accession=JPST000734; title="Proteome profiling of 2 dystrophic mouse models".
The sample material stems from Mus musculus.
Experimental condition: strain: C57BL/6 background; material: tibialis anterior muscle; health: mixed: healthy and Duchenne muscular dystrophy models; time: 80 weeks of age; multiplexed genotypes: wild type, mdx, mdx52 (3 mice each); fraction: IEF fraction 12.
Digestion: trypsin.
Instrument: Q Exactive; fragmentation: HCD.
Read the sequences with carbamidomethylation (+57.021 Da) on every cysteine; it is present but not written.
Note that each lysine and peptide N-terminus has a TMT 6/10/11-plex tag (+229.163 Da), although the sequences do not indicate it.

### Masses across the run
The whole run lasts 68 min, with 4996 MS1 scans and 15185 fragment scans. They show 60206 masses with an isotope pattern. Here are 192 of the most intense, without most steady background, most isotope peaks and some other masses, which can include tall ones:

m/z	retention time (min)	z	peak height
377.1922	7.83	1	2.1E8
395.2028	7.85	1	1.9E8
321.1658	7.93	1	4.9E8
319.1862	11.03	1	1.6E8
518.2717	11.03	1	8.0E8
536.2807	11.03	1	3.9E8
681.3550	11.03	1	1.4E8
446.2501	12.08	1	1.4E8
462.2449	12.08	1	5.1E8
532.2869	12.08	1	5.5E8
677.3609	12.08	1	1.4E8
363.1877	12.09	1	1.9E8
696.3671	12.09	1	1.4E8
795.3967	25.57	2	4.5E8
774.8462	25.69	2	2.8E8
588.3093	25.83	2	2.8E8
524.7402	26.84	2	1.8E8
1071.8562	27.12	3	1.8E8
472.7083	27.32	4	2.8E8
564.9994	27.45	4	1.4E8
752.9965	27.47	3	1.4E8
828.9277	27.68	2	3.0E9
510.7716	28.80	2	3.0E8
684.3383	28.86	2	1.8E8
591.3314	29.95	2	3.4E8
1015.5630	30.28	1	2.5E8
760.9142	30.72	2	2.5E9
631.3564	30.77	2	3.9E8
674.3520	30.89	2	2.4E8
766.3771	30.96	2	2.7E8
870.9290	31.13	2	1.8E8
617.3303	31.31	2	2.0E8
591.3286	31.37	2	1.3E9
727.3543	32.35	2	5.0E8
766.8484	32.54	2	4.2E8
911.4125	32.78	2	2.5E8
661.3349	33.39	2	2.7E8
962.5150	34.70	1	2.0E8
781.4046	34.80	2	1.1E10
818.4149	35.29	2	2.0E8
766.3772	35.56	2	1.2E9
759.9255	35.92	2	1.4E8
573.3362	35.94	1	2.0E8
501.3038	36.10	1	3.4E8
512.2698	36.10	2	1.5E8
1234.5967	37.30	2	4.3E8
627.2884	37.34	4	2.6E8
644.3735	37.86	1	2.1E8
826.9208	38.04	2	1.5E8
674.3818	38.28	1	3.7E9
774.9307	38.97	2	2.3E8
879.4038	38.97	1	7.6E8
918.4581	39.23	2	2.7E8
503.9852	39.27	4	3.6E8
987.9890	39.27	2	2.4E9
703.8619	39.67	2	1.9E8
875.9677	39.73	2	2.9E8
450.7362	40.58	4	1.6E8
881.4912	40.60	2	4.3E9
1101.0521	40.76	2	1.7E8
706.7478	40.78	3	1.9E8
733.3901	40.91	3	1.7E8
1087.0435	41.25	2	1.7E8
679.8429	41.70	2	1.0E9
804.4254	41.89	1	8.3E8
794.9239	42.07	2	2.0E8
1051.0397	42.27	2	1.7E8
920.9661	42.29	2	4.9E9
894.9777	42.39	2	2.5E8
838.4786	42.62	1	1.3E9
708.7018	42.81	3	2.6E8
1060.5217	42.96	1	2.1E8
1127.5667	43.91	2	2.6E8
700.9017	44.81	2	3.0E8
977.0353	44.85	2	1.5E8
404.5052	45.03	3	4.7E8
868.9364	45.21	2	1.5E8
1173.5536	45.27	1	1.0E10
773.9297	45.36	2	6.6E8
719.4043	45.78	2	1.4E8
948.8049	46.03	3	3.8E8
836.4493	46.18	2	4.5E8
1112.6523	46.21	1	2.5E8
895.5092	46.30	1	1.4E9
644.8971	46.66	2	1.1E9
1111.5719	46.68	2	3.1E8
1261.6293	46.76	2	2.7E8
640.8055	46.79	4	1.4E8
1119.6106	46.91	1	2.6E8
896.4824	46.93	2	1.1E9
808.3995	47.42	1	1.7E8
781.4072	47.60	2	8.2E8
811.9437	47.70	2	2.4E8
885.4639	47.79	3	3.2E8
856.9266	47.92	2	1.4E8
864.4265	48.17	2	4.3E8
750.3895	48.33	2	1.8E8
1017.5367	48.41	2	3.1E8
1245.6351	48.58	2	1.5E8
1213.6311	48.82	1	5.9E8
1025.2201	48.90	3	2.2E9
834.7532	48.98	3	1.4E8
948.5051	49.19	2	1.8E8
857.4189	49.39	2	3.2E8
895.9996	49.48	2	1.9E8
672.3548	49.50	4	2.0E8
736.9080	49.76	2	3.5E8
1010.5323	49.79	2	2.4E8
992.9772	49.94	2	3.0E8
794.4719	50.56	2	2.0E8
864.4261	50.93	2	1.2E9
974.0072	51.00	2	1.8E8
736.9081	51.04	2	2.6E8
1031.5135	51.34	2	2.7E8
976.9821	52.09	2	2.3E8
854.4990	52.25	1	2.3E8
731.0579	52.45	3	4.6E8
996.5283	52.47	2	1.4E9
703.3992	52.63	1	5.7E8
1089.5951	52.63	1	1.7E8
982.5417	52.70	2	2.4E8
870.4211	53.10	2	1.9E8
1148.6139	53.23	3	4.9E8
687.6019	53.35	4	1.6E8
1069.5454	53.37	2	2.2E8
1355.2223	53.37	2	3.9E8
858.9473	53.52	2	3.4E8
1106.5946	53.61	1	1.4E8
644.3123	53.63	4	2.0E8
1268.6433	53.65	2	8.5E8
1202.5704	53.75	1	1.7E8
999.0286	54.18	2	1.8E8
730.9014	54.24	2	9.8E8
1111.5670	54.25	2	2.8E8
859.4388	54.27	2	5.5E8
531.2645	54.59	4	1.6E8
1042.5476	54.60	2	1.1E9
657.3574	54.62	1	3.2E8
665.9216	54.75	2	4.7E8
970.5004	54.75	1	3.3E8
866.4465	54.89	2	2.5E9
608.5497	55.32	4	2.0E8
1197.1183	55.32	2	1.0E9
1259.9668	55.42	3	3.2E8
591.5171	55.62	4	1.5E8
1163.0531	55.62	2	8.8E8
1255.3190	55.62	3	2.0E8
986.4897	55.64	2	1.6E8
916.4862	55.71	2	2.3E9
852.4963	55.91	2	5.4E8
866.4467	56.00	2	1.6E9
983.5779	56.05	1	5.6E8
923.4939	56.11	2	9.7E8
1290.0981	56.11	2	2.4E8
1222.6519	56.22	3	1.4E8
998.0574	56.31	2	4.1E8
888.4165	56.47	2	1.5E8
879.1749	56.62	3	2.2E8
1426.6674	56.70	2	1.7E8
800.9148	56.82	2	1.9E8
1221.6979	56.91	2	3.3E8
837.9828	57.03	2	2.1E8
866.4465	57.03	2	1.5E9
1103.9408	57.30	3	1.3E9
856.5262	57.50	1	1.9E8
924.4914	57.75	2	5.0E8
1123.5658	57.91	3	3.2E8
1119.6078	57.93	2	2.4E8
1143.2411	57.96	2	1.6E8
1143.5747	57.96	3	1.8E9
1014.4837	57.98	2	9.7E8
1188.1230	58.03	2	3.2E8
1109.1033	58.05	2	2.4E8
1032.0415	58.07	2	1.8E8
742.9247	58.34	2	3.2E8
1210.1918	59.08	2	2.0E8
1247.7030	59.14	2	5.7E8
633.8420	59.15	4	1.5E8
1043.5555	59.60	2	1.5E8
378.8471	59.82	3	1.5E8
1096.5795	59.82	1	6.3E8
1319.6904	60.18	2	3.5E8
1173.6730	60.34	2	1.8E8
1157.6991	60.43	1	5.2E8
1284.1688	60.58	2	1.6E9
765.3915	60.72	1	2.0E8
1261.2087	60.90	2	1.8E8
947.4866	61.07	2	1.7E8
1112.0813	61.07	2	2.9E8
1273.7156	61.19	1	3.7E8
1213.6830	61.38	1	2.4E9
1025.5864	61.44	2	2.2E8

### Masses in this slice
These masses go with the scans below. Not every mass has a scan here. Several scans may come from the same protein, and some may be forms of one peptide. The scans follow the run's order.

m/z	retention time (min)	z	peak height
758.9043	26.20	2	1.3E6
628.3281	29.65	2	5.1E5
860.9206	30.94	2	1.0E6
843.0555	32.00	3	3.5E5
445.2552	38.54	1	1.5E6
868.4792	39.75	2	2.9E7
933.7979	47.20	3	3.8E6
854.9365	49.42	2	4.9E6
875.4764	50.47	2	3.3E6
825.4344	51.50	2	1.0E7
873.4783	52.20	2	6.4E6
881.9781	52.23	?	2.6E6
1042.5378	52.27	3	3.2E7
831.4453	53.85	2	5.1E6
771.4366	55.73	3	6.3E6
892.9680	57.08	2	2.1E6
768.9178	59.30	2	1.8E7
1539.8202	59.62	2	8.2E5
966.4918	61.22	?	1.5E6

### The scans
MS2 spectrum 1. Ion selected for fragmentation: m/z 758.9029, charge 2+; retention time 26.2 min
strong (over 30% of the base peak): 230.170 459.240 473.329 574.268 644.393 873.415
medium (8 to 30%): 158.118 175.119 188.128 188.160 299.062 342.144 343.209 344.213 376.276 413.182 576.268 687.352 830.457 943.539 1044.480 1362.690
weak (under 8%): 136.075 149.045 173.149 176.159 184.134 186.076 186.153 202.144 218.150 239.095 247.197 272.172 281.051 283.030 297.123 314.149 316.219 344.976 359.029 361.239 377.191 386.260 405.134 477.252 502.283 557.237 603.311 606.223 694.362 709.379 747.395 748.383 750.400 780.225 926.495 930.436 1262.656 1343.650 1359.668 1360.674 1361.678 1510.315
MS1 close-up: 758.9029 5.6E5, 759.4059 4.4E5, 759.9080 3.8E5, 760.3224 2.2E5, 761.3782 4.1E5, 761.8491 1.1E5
Best hit: NDDIADGNPK [very strong, 99%]
From: Plectin (Plec, Q9QXS1)
Matched peaks: 230.170 cleaved tag, 316.219 a1+, 344.213 b1+, 376.276 y1+, 459.240 b2+, 473.329 y2+, 557.237 b3-NH3+, 574.268 b3+, 644.393 y4+, 687.352 b4+, 830.457 y6+, 873.415 b6+, 930.436 b7+, 943.539 y7+, 1044.480 b8+

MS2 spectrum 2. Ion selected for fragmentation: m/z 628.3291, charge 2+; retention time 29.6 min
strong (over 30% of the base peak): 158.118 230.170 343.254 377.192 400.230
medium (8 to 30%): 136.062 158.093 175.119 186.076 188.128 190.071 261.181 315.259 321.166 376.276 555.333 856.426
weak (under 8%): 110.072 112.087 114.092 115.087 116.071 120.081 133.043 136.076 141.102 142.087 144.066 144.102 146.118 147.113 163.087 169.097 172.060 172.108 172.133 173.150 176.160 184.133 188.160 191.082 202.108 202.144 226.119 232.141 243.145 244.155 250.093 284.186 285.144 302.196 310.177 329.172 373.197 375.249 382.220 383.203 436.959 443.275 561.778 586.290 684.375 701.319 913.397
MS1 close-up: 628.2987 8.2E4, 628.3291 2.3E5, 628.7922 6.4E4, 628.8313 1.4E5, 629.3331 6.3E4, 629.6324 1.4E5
Best hit: LPDEGDPAGR [very strong, 98%]
From: Solute carrier family 38 member 10 (Slc38a10, Q5I012)
Matched peaks: 112.087 imm(R-NH3), 158.093 y1-NH3+, 175.119 y1+, 226.119 int. PAG, 230.170 cleaved tag, 232.141 y2+, 315.259 a1+, 343.254 b1+, 382.220 y4-H2O+, 383.203 y4-NH3+, 400.230 y4+, 555.333 b3+, 684.375 b4+, 701.319 y7+, 856.426 b6+, 913.397 y9+

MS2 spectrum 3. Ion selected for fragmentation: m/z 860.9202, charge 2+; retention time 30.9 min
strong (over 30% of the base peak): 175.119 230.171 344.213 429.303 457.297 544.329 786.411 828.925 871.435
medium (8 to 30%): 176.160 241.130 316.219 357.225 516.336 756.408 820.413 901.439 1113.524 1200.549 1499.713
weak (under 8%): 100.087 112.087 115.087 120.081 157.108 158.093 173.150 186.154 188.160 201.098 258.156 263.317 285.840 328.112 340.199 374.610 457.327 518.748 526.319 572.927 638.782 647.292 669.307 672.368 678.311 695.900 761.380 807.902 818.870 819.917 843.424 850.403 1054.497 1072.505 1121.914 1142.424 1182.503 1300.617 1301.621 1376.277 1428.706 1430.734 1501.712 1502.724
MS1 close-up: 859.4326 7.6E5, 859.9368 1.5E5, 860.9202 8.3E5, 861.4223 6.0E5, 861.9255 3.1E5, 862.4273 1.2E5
Best hit: NLSPDDGGSVEVM[+15.9949]R [very strong, 98%]
From: WD repeat domain 36 (Wdr36, Q3TAQ9)
Matched peaks: 112.087 imm(R-NH3), 157.108 y1-H2O+, 158.093 y1-NH3+, 175.119 y1+, 230.171 cleaved tag, 258.156 y2-CH4SO+, 316.219 a1+, 328.112 int. PDD, 344.213 b1+, 357.225 y3-CH4SO+, 429.303 a2+, 457.297 b2+, 516.336 a3+, 526.319 b3-H2O+, 544.329 b3+, 672.368 y6-CH4SO+, 756.408 b5+, 786.411 y8-CH4SO+, 828.925 p-CH4SO++, 850.403 y8+, 871.435 b6+, 901.439 y9-CH4SO+, 1054.497 b9-H2O+, 1072.505 b9+, 1113.524 y11-CH4SO+, 1200.549 y12-CH4SO+, 1300.617 b11+, 1301.621 b11+ isotope

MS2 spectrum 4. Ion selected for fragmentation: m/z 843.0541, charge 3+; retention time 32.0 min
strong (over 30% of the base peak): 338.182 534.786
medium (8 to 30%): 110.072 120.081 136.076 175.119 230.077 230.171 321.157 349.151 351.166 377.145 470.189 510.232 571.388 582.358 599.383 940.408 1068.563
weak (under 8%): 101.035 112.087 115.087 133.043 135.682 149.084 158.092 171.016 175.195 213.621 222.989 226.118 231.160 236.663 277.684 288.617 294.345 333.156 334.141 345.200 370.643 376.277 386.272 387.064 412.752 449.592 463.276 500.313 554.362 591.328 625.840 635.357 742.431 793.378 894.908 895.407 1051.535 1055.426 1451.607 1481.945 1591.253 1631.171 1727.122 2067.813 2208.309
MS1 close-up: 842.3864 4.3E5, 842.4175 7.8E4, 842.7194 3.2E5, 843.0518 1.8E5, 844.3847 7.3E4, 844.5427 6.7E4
Best hit: RNVPQEDICEDSDIDGDYR at M+2 [very strong, 99%]
From: Importin subunit alpha-3 (Kpna4, O35343)
Matched peaks: 112.087 imm(R-NH3), 133.043 imm(C(cam)), 136.076 imm(Y), 158.092 y1-NH3+, 175.119 y1+, 226.118 int. PQ, 230.171 cleaved tag, 321.157 y2-NH3+, 338.182 y2+, 386.272 b1+, 412.752 b5++, 470.189 int. PQED, 500.313 b2+, 510.232 y4+, 534.786 b7++, 571.388 a3+, 582.358 b3-NH3+, 591.328 b8++, 599.383 b3+, 793.378 b11++, 940.408 y8+, 1051.535 b7-NH3+, 1055.426 y9+, 1068.563 b7+

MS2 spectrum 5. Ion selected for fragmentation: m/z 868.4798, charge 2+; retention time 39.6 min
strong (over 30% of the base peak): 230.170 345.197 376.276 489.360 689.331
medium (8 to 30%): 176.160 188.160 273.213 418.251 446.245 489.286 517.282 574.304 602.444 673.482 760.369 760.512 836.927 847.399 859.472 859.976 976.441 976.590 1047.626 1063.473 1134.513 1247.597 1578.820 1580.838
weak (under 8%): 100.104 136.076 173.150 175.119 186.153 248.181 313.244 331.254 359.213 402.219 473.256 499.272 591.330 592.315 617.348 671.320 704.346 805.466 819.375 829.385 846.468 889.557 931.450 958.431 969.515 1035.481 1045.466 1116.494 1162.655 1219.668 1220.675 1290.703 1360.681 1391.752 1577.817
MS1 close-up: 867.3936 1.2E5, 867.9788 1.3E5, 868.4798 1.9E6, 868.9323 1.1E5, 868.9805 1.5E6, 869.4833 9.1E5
Best hit: DTAGDASESALLK [very strong, 99%]
From: Sodium/potassium-transporting ATPase subunit alpha-2 (Atp1a2, Q6PIE5)
Matched peaks: 230.170 cleaved tag, 345.197 b1+, 376.276 y1+, 418.251 a2+, 446.245 b2+, 489.286 a3+, 489.360 y2+, 499.272 b3-H2O+, 517.282 b3+, 574.304 b4+, 602.444 y3+, 671.320 b5-H2O+, 673.482 y4+, 689.331 b5+, 760.369 b6+, 760.512 y5+, 829.385 b7-H2O+, 847.399 b7+, 859.472 p-H2O++, 859.976 p-H2O++ isotope, 889.557 y6+, 958.431 b8-H2O+, 976.441 b8+, 976.590 y7+, 1035.481 a9+, 1045.466 b9-H2O+, 1047.626 y8+, 1063.473 b9+, 1116.494 b10-H2O+, 1134.513 b10+, 1162.655 y9+, 1219.668 y10+, 1220.675 y10+ isotope, 1247.597 b11+, 1290.703 y11+, 1360.681 b12+, 1391.752 y12+

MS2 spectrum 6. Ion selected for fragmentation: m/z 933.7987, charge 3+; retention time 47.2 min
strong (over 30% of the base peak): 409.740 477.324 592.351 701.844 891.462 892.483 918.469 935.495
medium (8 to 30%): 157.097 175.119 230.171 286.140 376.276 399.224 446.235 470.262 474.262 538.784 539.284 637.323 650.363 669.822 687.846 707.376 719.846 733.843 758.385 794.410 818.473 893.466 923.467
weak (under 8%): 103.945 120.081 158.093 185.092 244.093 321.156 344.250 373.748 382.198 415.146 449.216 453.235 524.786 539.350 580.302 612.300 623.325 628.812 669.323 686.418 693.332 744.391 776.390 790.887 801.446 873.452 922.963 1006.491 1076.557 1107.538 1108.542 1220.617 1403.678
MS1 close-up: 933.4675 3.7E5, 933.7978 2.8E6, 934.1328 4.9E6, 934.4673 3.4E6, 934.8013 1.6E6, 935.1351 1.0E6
Best hit: RGLFDEEM[+15.9949]NEILTDPSDDTK [very strong, 99%]
From: Plectin (Plec, Q9QXS1)
Matched peaks: 120.081 imm(F), 157.097 int. PS-CO, 185.092 int. PS, 230.171 cleaved tag, 244.093 int. NE, 376.276 y1+, 409.740 b5++, 415.146 int. DPSD, 446.235 y6++, 470.262 int. NEIL, 474.262 b6++, 477.324 y2+, 538.784 b7++, 539.284 b7++ isotope, 539.350 b3-NH3+, 592.351 y3+, 612.300 b8++, 669.323 b9++, 669.822 b9++ isotope, 686.418 b4-NH3+, 707.376 y4+, 733.843 b10++, 794.410 y5+, 801.446 b5-NH3+, 818.473 b5+, 873.452 y6-H2O+, 891.462 y6+, 1006.491 y7+, 1076.557 b7+, 1107.538 y8+, 1108.542 y8+ isotope, 1220.617 y9+

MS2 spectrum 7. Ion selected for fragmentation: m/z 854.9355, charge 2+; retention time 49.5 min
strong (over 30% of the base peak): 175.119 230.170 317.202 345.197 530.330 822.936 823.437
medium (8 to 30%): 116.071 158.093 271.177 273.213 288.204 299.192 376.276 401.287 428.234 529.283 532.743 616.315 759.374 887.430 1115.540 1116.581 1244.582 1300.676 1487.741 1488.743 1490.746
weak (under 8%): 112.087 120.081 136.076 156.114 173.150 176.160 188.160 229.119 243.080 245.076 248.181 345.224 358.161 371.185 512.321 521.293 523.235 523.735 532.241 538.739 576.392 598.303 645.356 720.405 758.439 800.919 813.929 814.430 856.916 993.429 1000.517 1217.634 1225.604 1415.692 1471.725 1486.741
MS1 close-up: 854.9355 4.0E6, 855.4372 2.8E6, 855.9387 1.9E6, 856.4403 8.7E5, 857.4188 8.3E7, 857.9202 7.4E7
Best hit: DM[+15.9949]TSE[+14.0157]QLDEILR [strong, 85%]
From: Sodium/potassium-transporting ATPase subunit alpha-2 (Atp1a2, Q6PIE5)
Matched peaks: 112.087 imm(R-NH3), 158.093 y1-NH3+, 175.119 y1+, 230.170 cleaved tag, 271.177 y2-NH3+, 288.204 y2+, 317.202 a1+, 345.197 b1+, 358.161 int. LDE, 401.287 y3+, 428.234 b2-CH4SO+, 512.321 y4-H2O+, 529.283 b3-CH4SO+, 530.330 y4+, 616.315 b4-CH4SO+, 645.356 y5+, 758.439 y6+, 759.374 b5-CH4SO+, 822.936 p-CH4SO++, 823.437 p-CH4SO++ isotope, 887.430 b6-CH4SO+, 1000.517 b7-CH4SO+, 1115.540 b8-CH4SO+, 1116.581 y9+, 1217.634 y10+, 1244.582 b9-CH4SO+, 1300.676 y11-CH4SO+

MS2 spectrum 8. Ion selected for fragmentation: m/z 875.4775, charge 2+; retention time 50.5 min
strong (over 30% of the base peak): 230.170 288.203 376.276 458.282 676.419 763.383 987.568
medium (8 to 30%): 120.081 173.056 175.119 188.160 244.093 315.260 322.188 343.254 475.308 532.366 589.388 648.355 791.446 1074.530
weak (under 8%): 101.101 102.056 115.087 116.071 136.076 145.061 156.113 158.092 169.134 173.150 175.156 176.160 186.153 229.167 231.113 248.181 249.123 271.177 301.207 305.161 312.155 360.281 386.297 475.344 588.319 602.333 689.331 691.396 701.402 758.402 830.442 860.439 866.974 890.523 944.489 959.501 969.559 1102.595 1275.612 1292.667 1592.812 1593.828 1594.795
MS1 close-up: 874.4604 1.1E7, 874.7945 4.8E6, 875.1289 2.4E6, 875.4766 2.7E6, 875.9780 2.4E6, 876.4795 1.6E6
Best hit: LDW[+3.9949]DPVDSGGVK [strong, 90%]
From: Uncharacterized protein C6orf47 homolog (D17h6s53e, Q9Z1R4)
Matched peaks: 145.061 int. SG, 230.170 cleaved tag, 312.155 int. DPV, 315.260 a1+, 343.254 b1+, 376.276 y1+, 458.282 b2+, 475.344 y2+, 532.366 y3+, 589.388 y4+, 648.355 b3+, 676.419 y5+, 763.383 b4+, 791.446 y6+, 860.439 b5+, 890.523 y7+, 959.501 b6+, 969.559 y8-H2O+, 987.568 y8+, 1074.530 b7+, 1102.595 y9+, 1275.612 b10+, 1292.667 y10+

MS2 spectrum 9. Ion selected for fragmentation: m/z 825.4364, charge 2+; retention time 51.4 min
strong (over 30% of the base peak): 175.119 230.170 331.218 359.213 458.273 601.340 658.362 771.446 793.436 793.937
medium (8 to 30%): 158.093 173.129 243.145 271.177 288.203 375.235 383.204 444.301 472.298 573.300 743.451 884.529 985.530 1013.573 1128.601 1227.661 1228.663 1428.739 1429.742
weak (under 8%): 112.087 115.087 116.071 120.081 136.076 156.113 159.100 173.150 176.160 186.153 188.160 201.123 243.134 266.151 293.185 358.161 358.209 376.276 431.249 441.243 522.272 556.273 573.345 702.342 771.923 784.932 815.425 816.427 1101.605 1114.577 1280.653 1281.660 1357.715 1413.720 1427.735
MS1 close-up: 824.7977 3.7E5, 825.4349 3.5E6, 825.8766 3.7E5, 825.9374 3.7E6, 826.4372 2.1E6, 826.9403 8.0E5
Best hit: ELEGLLEDM[+15.9949]SIR [very strong, 99%]
From: Transport and Golgi organization protein 1 homolog (Mia3, Q8BI84)
Matched peaks: 112.087 imm(R-NH3), 158.093 y1-NH3+, 173.129 int. SI-CO, 175.119 y1+, 201.123 int. SI, 230.170 cleaved tag, 243.134 int. LE, 271.177 y2-NH3+, 288.203 y2+, 331.218 a1+, 358.161 int. LED, 358.209 y3-NH3+, 359.213 b1+, 375.235 y3+, 444.301 a2+, 458.273 y4-CH4SO+, 472.298 b2+, 522.272 y4+, 573.300 y5-CH4SO+, 573.345 a3+, 601.340 b3+, 658.362 b4+, 702.342 y6-CH4SO+, 743.451 a5+, 771.446 b5+, 793.436 p-CH4SO++, 793.937 p-CH4SO++ isotope, 815.425 y7-CH4SO+, 816.427 p-H2O++, 884.529 b6+, 985.530 y9-CH4SO+, 1013.573 b7+, 1114.577 y10-CH4SO+, 1128.601 b8+, 1227.661 y11-CH4SO+, 1228.663 y11-CH4SO+ isotope

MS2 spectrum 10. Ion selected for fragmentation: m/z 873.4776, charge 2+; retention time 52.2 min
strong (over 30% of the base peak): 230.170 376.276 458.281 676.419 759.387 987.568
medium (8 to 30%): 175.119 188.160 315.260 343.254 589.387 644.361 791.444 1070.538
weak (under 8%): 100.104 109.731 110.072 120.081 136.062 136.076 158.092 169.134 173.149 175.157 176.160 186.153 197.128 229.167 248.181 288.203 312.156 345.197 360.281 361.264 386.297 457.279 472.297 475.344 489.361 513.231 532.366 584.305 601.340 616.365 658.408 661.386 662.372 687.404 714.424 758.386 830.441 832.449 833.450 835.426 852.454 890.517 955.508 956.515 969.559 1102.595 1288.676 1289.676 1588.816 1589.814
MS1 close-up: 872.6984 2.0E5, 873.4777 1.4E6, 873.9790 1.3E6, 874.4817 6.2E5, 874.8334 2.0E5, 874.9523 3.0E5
Against scan 8, the neutral mass is about 4.00 Da lighter. The peaks in common include that scan's y2+, y3+, y4+, y5+, y6+, y7+, y8+ and y9+. Shifted by that mass: scan 8's b3+ to 644.361, b4+ to 759.387, b6+ to 955.508, b7+ to 1070.538, y10+ to 1288.676.
Best hit: LDWDPVDSGGVK [very strong, 99%]
From: Uncharacterized protein C6orf47 homolog (D17h6s53e, Q9Z1R4)
Matched peaks: 169.134 int. PV-CO, 197.128 int. PV, 230.170 cleaved tag, 312.156 int. DPV, 315.260 a1+, 343.254 b1+, 376.276 y1+, 458.281 b2+, 475.344 y2+, 513.231 int. PVDSGG, 532.366 y3+, 589.387 y4+, 616.365 a3+, 644.361 b3+, 658.408 y5-H2O+, 676.419 y5+, 759.387 b4+, 791.444 y6+, 890.517 y7+, 955.508 b6+, 956.515 b6+ isotope, 969.559 y8-H2O+, 987.568 y8+, 1070.538 b7+, 1102.595 y9+, 1288.676 y10+, 1289.676 y10+ isotope

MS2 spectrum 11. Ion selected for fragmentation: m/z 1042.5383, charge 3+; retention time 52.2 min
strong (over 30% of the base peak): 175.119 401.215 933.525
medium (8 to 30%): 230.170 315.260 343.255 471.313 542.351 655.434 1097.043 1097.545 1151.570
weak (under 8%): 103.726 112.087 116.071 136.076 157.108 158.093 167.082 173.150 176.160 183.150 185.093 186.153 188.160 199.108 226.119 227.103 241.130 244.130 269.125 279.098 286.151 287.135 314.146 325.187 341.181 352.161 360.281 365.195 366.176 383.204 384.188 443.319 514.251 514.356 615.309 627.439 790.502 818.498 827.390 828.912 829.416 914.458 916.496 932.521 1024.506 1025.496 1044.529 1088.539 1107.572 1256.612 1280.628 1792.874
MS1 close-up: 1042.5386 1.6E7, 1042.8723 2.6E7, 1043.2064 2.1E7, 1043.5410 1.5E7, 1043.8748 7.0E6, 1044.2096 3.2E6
Best hit: LQALYDPINPDRETLDQPSLTDPER [weak, 45%]; or IQALYDPINPDRETLDQPSLTDPER [weak, 45%]
From: Transmembrane protein 143 (Tmem143, Q8VD26)
Matched peaks for the leading candidate: 112.087 imm(R-NH3), 136.076 imm(Y), 157.108 y1-H2O+, 158.093 y1-NH3+, 167.082 int. PS-H2O, 175.119 y1+, 185.093 int. PS, 199.108 int. PE-CO, 226.119 int. QP, 227.103 int. PE, 230.170 cleaved tag, 279.098 int. YD, 286.151 y2-H2O+, 287.135 y2-NH3+, 315.260 a1+, 325.187 int. PIN, 343.255 b1+, 383.204 y3-H2O+, 384.188 y3-NH3+, 401.215 y3+, 443.319 a2+, 471.313 b2+, 514.251 int. PSLTD, 514.356 a3+, 542.351 b3+, 627.439 a4+, 655.434 b4+, 790.502 a5+, 818.498 b5+, 828.912 y14++, 829.416 y14++ isotope, 914.458 y8+, 916.496 b6-NH3+, 933.525 b6+, 1024.506 y9-H2O+, 1025.496 y9-NH3+, 1088.539 y19-NH3++, 1097.043 y19++, 1097.545 y19++ isotope

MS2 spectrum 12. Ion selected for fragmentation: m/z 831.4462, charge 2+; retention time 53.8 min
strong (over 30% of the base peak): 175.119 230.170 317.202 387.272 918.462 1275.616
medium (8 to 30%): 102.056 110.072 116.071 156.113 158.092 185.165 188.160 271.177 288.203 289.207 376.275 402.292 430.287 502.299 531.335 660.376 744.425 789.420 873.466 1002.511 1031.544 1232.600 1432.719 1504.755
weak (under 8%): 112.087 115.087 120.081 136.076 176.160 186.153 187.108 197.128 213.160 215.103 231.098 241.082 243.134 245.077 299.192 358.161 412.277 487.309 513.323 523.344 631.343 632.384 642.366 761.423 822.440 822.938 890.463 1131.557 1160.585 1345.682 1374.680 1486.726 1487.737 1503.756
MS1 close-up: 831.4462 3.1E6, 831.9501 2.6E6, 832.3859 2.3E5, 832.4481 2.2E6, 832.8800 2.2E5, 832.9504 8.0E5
Best hit: SLTEEEIEDVLR [very strong, 99%]
From: Arylamine N-acetyltransferase 2 (Nat2, P50295)
Matched peaks: 102.056 imm(E), 112.087 imm(R-NH3), 158.092 y1-NH3+, 175.119 y1+, 185.165 int. VL-CO, 187.108 int. DV-CO, 213.160 int. VL, 215.103 int. DV, 230.170 cleaved tag, 231.098 int. TE, 243.134 int. EI, 245.077 int. ED, 271.177 y2-NH3+, 288.203 y2+, 289.207 a1+, 317.202 b1+, 358.161 int. IED, 387.272 y3+, 402.292 a2+, 412.277 b2-H2O+, 430.287 b2+, 502.299 y4+, 513.323 b3-H2O+, 531.335 b3+, 631.343 y5+, 632.384 a4+, 642.366 b4-H2O+, 660.376 b4+, 744.425 y6+, 761.423 a5+, 789.420 b5+, 822.440 p-H2O++, 822.938 p-NH3++, 873.466 y7+, 890.463 a6+, 918.462 b6+, 1002.511 y8+, 1031.544 b7+, 1131.557 y9+, 1160.585 b8+, 1232.600 y10+, 1275.616 b9+, 1345.682 y11+, 1374.680 b10+

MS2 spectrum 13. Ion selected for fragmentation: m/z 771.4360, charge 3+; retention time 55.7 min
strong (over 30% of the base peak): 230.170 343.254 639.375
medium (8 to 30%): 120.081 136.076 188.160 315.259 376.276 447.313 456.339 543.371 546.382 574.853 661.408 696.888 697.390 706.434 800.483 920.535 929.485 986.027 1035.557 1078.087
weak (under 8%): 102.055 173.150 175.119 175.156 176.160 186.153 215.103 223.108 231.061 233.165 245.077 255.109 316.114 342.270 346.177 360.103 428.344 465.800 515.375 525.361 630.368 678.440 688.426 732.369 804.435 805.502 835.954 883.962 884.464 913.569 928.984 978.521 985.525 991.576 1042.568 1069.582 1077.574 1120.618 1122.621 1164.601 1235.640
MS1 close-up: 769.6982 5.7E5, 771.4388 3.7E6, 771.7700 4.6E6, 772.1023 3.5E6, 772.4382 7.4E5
Best hit: LLSYVDDEAFIRDVAK [very strong, 99%]
From: Glycogen phosphorylase, muscle form (Pygm, Q9WUB3)
Matched peaks: 102.055 imm(E), 120.081 imm(F), 136.076 imm(Y), 215.103 int. VD, 230.170 cleaved tag, 231.061 int. DD, 245.077 int. DE, 315.259 a1+, 316.114 int. DEA, 343.254 b1+, 360.103 int. DDE, 376.276 y1+, 428.344 a2+, 447.313 y2+, 456.339 b2+, 465.800 y6++, 515.375 a3+, 525.361 b3-H2O+, 543.371 b3+, 546.382 y3+, 574.853 y8++, 630.368 y9-H2O++, 639.375 y9++, 661.408 y4+, 678.440 a4+, 688.426 b4-H2O+, 696.888 y10++, 697.390 y10++ isotope, 706.434 b4+, 800.483 y5-NH3+, 805.502 b5+, 883.962 b13++, 884.464 b13++ isotope, 913.569 y6-NH3+, 920.535 b6+, 928.984 y14++, 929.485 y14++ isotope, 985.525 y15++, 986.027 y15++ isotope, 1035.557 b7+, 1164.601 b8+, 1235.640 b9+

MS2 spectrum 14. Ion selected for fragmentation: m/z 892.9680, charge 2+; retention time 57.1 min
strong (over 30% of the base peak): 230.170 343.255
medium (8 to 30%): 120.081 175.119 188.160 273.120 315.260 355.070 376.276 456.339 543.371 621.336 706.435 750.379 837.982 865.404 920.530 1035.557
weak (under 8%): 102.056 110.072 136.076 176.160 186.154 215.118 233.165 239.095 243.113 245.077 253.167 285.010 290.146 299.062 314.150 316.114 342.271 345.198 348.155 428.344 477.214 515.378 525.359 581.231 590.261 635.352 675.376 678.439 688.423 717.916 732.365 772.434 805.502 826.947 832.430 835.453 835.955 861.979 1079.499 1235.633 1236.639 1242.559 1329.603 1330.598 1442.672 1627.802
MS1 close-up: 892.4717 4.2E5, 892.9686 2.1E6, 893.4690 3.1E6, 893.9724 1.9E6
Against scan 13, this peptide measures about 527.36 Da lighter. The peaks in common include scan 13's b1+, b2+, b3+, b4+, b5+, b6+, b7+ and b9+.
Best hit: LLSYVDDEAFIRD [very strong, 99%]
From: Glycogen phosphorylase, muscle form (Pygm, Q9WUB3)
Matched peaks: 102.056 imm(E), 120.081 imm(F), 136.076 imm(Y), 230.170 cleaved tag, 245.077 int. DE, 273.120 y2-NH3+, 290.146 y2+, 315.260 a1+, 316.114 int. DEA, 343.255 b1+, 348.155 int. EAF, 428.344 a2+, 456.339 b2+, 515.378 a3+, 525.359 b3-H2O+, 543.371 b3+, 621.336 y5+, 678.439 a4+, 688.423 b4-H2O+, 706.435 b4+, 732.365 y6-H2O+, 750.379 y6+, 805.502 b5+, 865.404 y7+, 920.530 b6+, 1035.557 b7+, 1079.499 y9+, 1235.633 b9+, 1236.639 b9+ isotope, 1242.559 y10+, 1329.603 y11+, 1330.598 y11+ isotope, 1442.672 y12+

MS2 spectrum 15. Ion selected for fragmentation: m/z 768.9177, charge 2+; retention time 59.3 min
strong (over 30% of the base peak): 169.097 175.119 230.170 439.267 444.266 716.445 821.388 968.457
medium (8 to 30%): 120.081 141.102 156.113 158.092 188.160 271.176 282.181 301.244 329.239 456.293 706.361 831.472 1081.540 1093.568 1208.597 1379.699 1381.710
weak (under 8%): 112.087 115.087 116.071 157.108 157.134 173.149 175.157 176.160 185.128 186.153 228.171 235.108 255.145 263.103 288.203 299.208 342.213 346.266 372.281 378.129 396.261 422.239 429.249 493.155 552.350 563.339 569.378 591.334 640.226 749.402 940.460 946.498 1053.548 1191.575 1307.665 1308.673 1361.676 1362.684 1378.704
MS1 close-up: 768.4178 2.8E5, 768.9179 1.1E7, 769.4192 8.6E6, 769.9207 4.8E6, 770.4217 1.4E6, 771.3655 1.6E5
Best hit: VDFDDFLPAIR [very strong, 99%]
From: Myosin XVIIIb (Myo18b, E9PV66)
Matched peaks: 112.087 imm(R-NH3), 120.081 imm(F), 141.102 int. PA-CO, 157.108 y1-H2O+, 157.134 int. AI-CO, 158.092 y1-NH3+, 169.097 int. PA, 175.119 y1+, 185.128 int. AI, 230.170 cleaved tag, 235.108 int. DF-CO, 263.103 int. DF, 271.176 y2-NH3+, 282.181 int. LPA, 288.203 y2+, 301.244 a1+, 329.239 b1+, 342.213 y3-NH3+, 378.129 int. DFD, 429.249 int. FLPA, 439.267 y4-NH3+, 444.266 b2+, 456.293 y4+, 493.155 int. DFDD, 552.350 y5-NH3+, 563.339 a3+, 569.378 y5+, 591.334 b3+, 706.361 b4+, 716.445 y6+, 821.388 b5+, 831.472 y7+, 940.460 a6+, 946.498 y8+, 968.457 b6+, 1053.548 a7+, 1081.540 b7+, 1093.568 y9+, 1191.575 y10-NH3+, 1208.597 y10+

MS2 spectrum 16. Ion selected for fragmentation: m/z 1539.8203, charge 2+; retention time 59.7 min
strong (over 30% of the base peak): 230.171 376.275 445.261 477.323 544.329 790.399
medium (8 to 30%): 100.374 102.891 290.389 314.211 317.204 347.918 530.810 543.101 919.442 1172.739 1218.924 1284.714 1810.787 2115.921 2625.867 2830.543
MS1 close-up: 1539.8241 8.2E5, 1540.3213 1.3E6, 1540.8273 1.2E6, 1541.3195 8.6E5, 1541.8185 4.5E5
Best hit: SQVMDEATALQLQEGLTSIEEVTK [strong, 90%]
From: Plectin (Plec, Q9QXS1)
Matched peaks: 230.171 cleaved tag, 317.204 b1+, 376.275 y1+, 445.261 b2+, 477.323 y2+, 544.329 b3+, 790.399 b5+, 919.442 b6+

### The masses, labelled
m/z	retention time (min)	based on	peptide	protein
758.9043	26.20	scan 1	NDDIADGNPK	Plec
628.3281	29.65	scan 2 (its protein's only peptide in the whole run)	LPDEGDPAGR	Slc38a10 (rests on one peptide)
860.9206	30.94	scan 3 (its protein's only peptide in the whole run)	NLSPDDGGSVEVM[+15.9949]R	Wdr36 (rests on one peptide)
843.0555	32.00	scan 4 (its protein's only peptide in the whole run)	RNVPQEDICEDSDIDGDYR at M+2	Kpna4 (rests on one peptide)
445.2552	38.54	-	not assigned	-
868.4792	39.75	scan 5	DTAGDASESALLK	Atp1a2
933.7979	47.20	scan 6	RGLFDEEM[+15.9949]NEILTDPSDDTK	Plec
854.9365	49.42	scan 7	DM[+15.9949]TSE[+14.0157]QLDEILR	Atp1a2
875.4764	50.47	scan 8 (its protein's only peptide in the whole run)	LDW[+3.9949]DPVDSGGVK	D17h6s53e (rests on one peptide)
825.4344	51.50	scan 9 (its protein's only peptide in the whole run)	ELEGLLEDM[+15.9949]SIR	Mia3 (rests on one peptide)
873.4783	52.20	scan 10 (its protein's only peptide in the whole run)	LDWDPVDSGGVK	D17h6s53e (rests on one peptide)
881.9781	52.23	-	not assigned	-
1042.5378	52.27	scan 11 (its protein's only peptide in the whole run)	LQALYDPINPDRETLDQPSLTDPER (I or L uncertain)	Tmem143 (rests on one peptide)
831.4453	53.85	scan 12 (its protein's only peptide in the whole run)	SLTEEEIEDVLR	Nat2 (rests on one peptide)
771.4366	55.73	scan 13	LLSYVDDEAFIRDVAK	Pygm
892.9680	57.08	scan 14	LLSYVDDEAFIRD	Pygm
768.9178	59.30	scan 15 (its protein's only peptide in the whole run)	VDFDDFLPAIR	Myo18b (rests on one peptide)
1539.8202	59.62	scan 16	SQVMDEATALQLQEGLTSIEEVTK	Plec
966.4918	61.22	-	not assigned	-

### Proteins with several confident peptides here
- Scans 1, 6 and 16: 3 peptides of Plectin (Plec, Q9QXS1). These scans cover residues 270-279, 4044-4067 and 4213-4232 of its 4691 residues.
- Scans 5 and 7: 2 peptides of Sodium/potassium-transporting ATPase subunit alpha-2 (Atp1a2, Q6PIE5). These scans cover residues 444-456 and 669-680 of its 1020 residues.
- Scans 13 and 14: 2 peptides of Glycogen phosphorylase, muscle form (Pygm, Q9WUB3). These scans cover residues 522-537 of its 842 residues.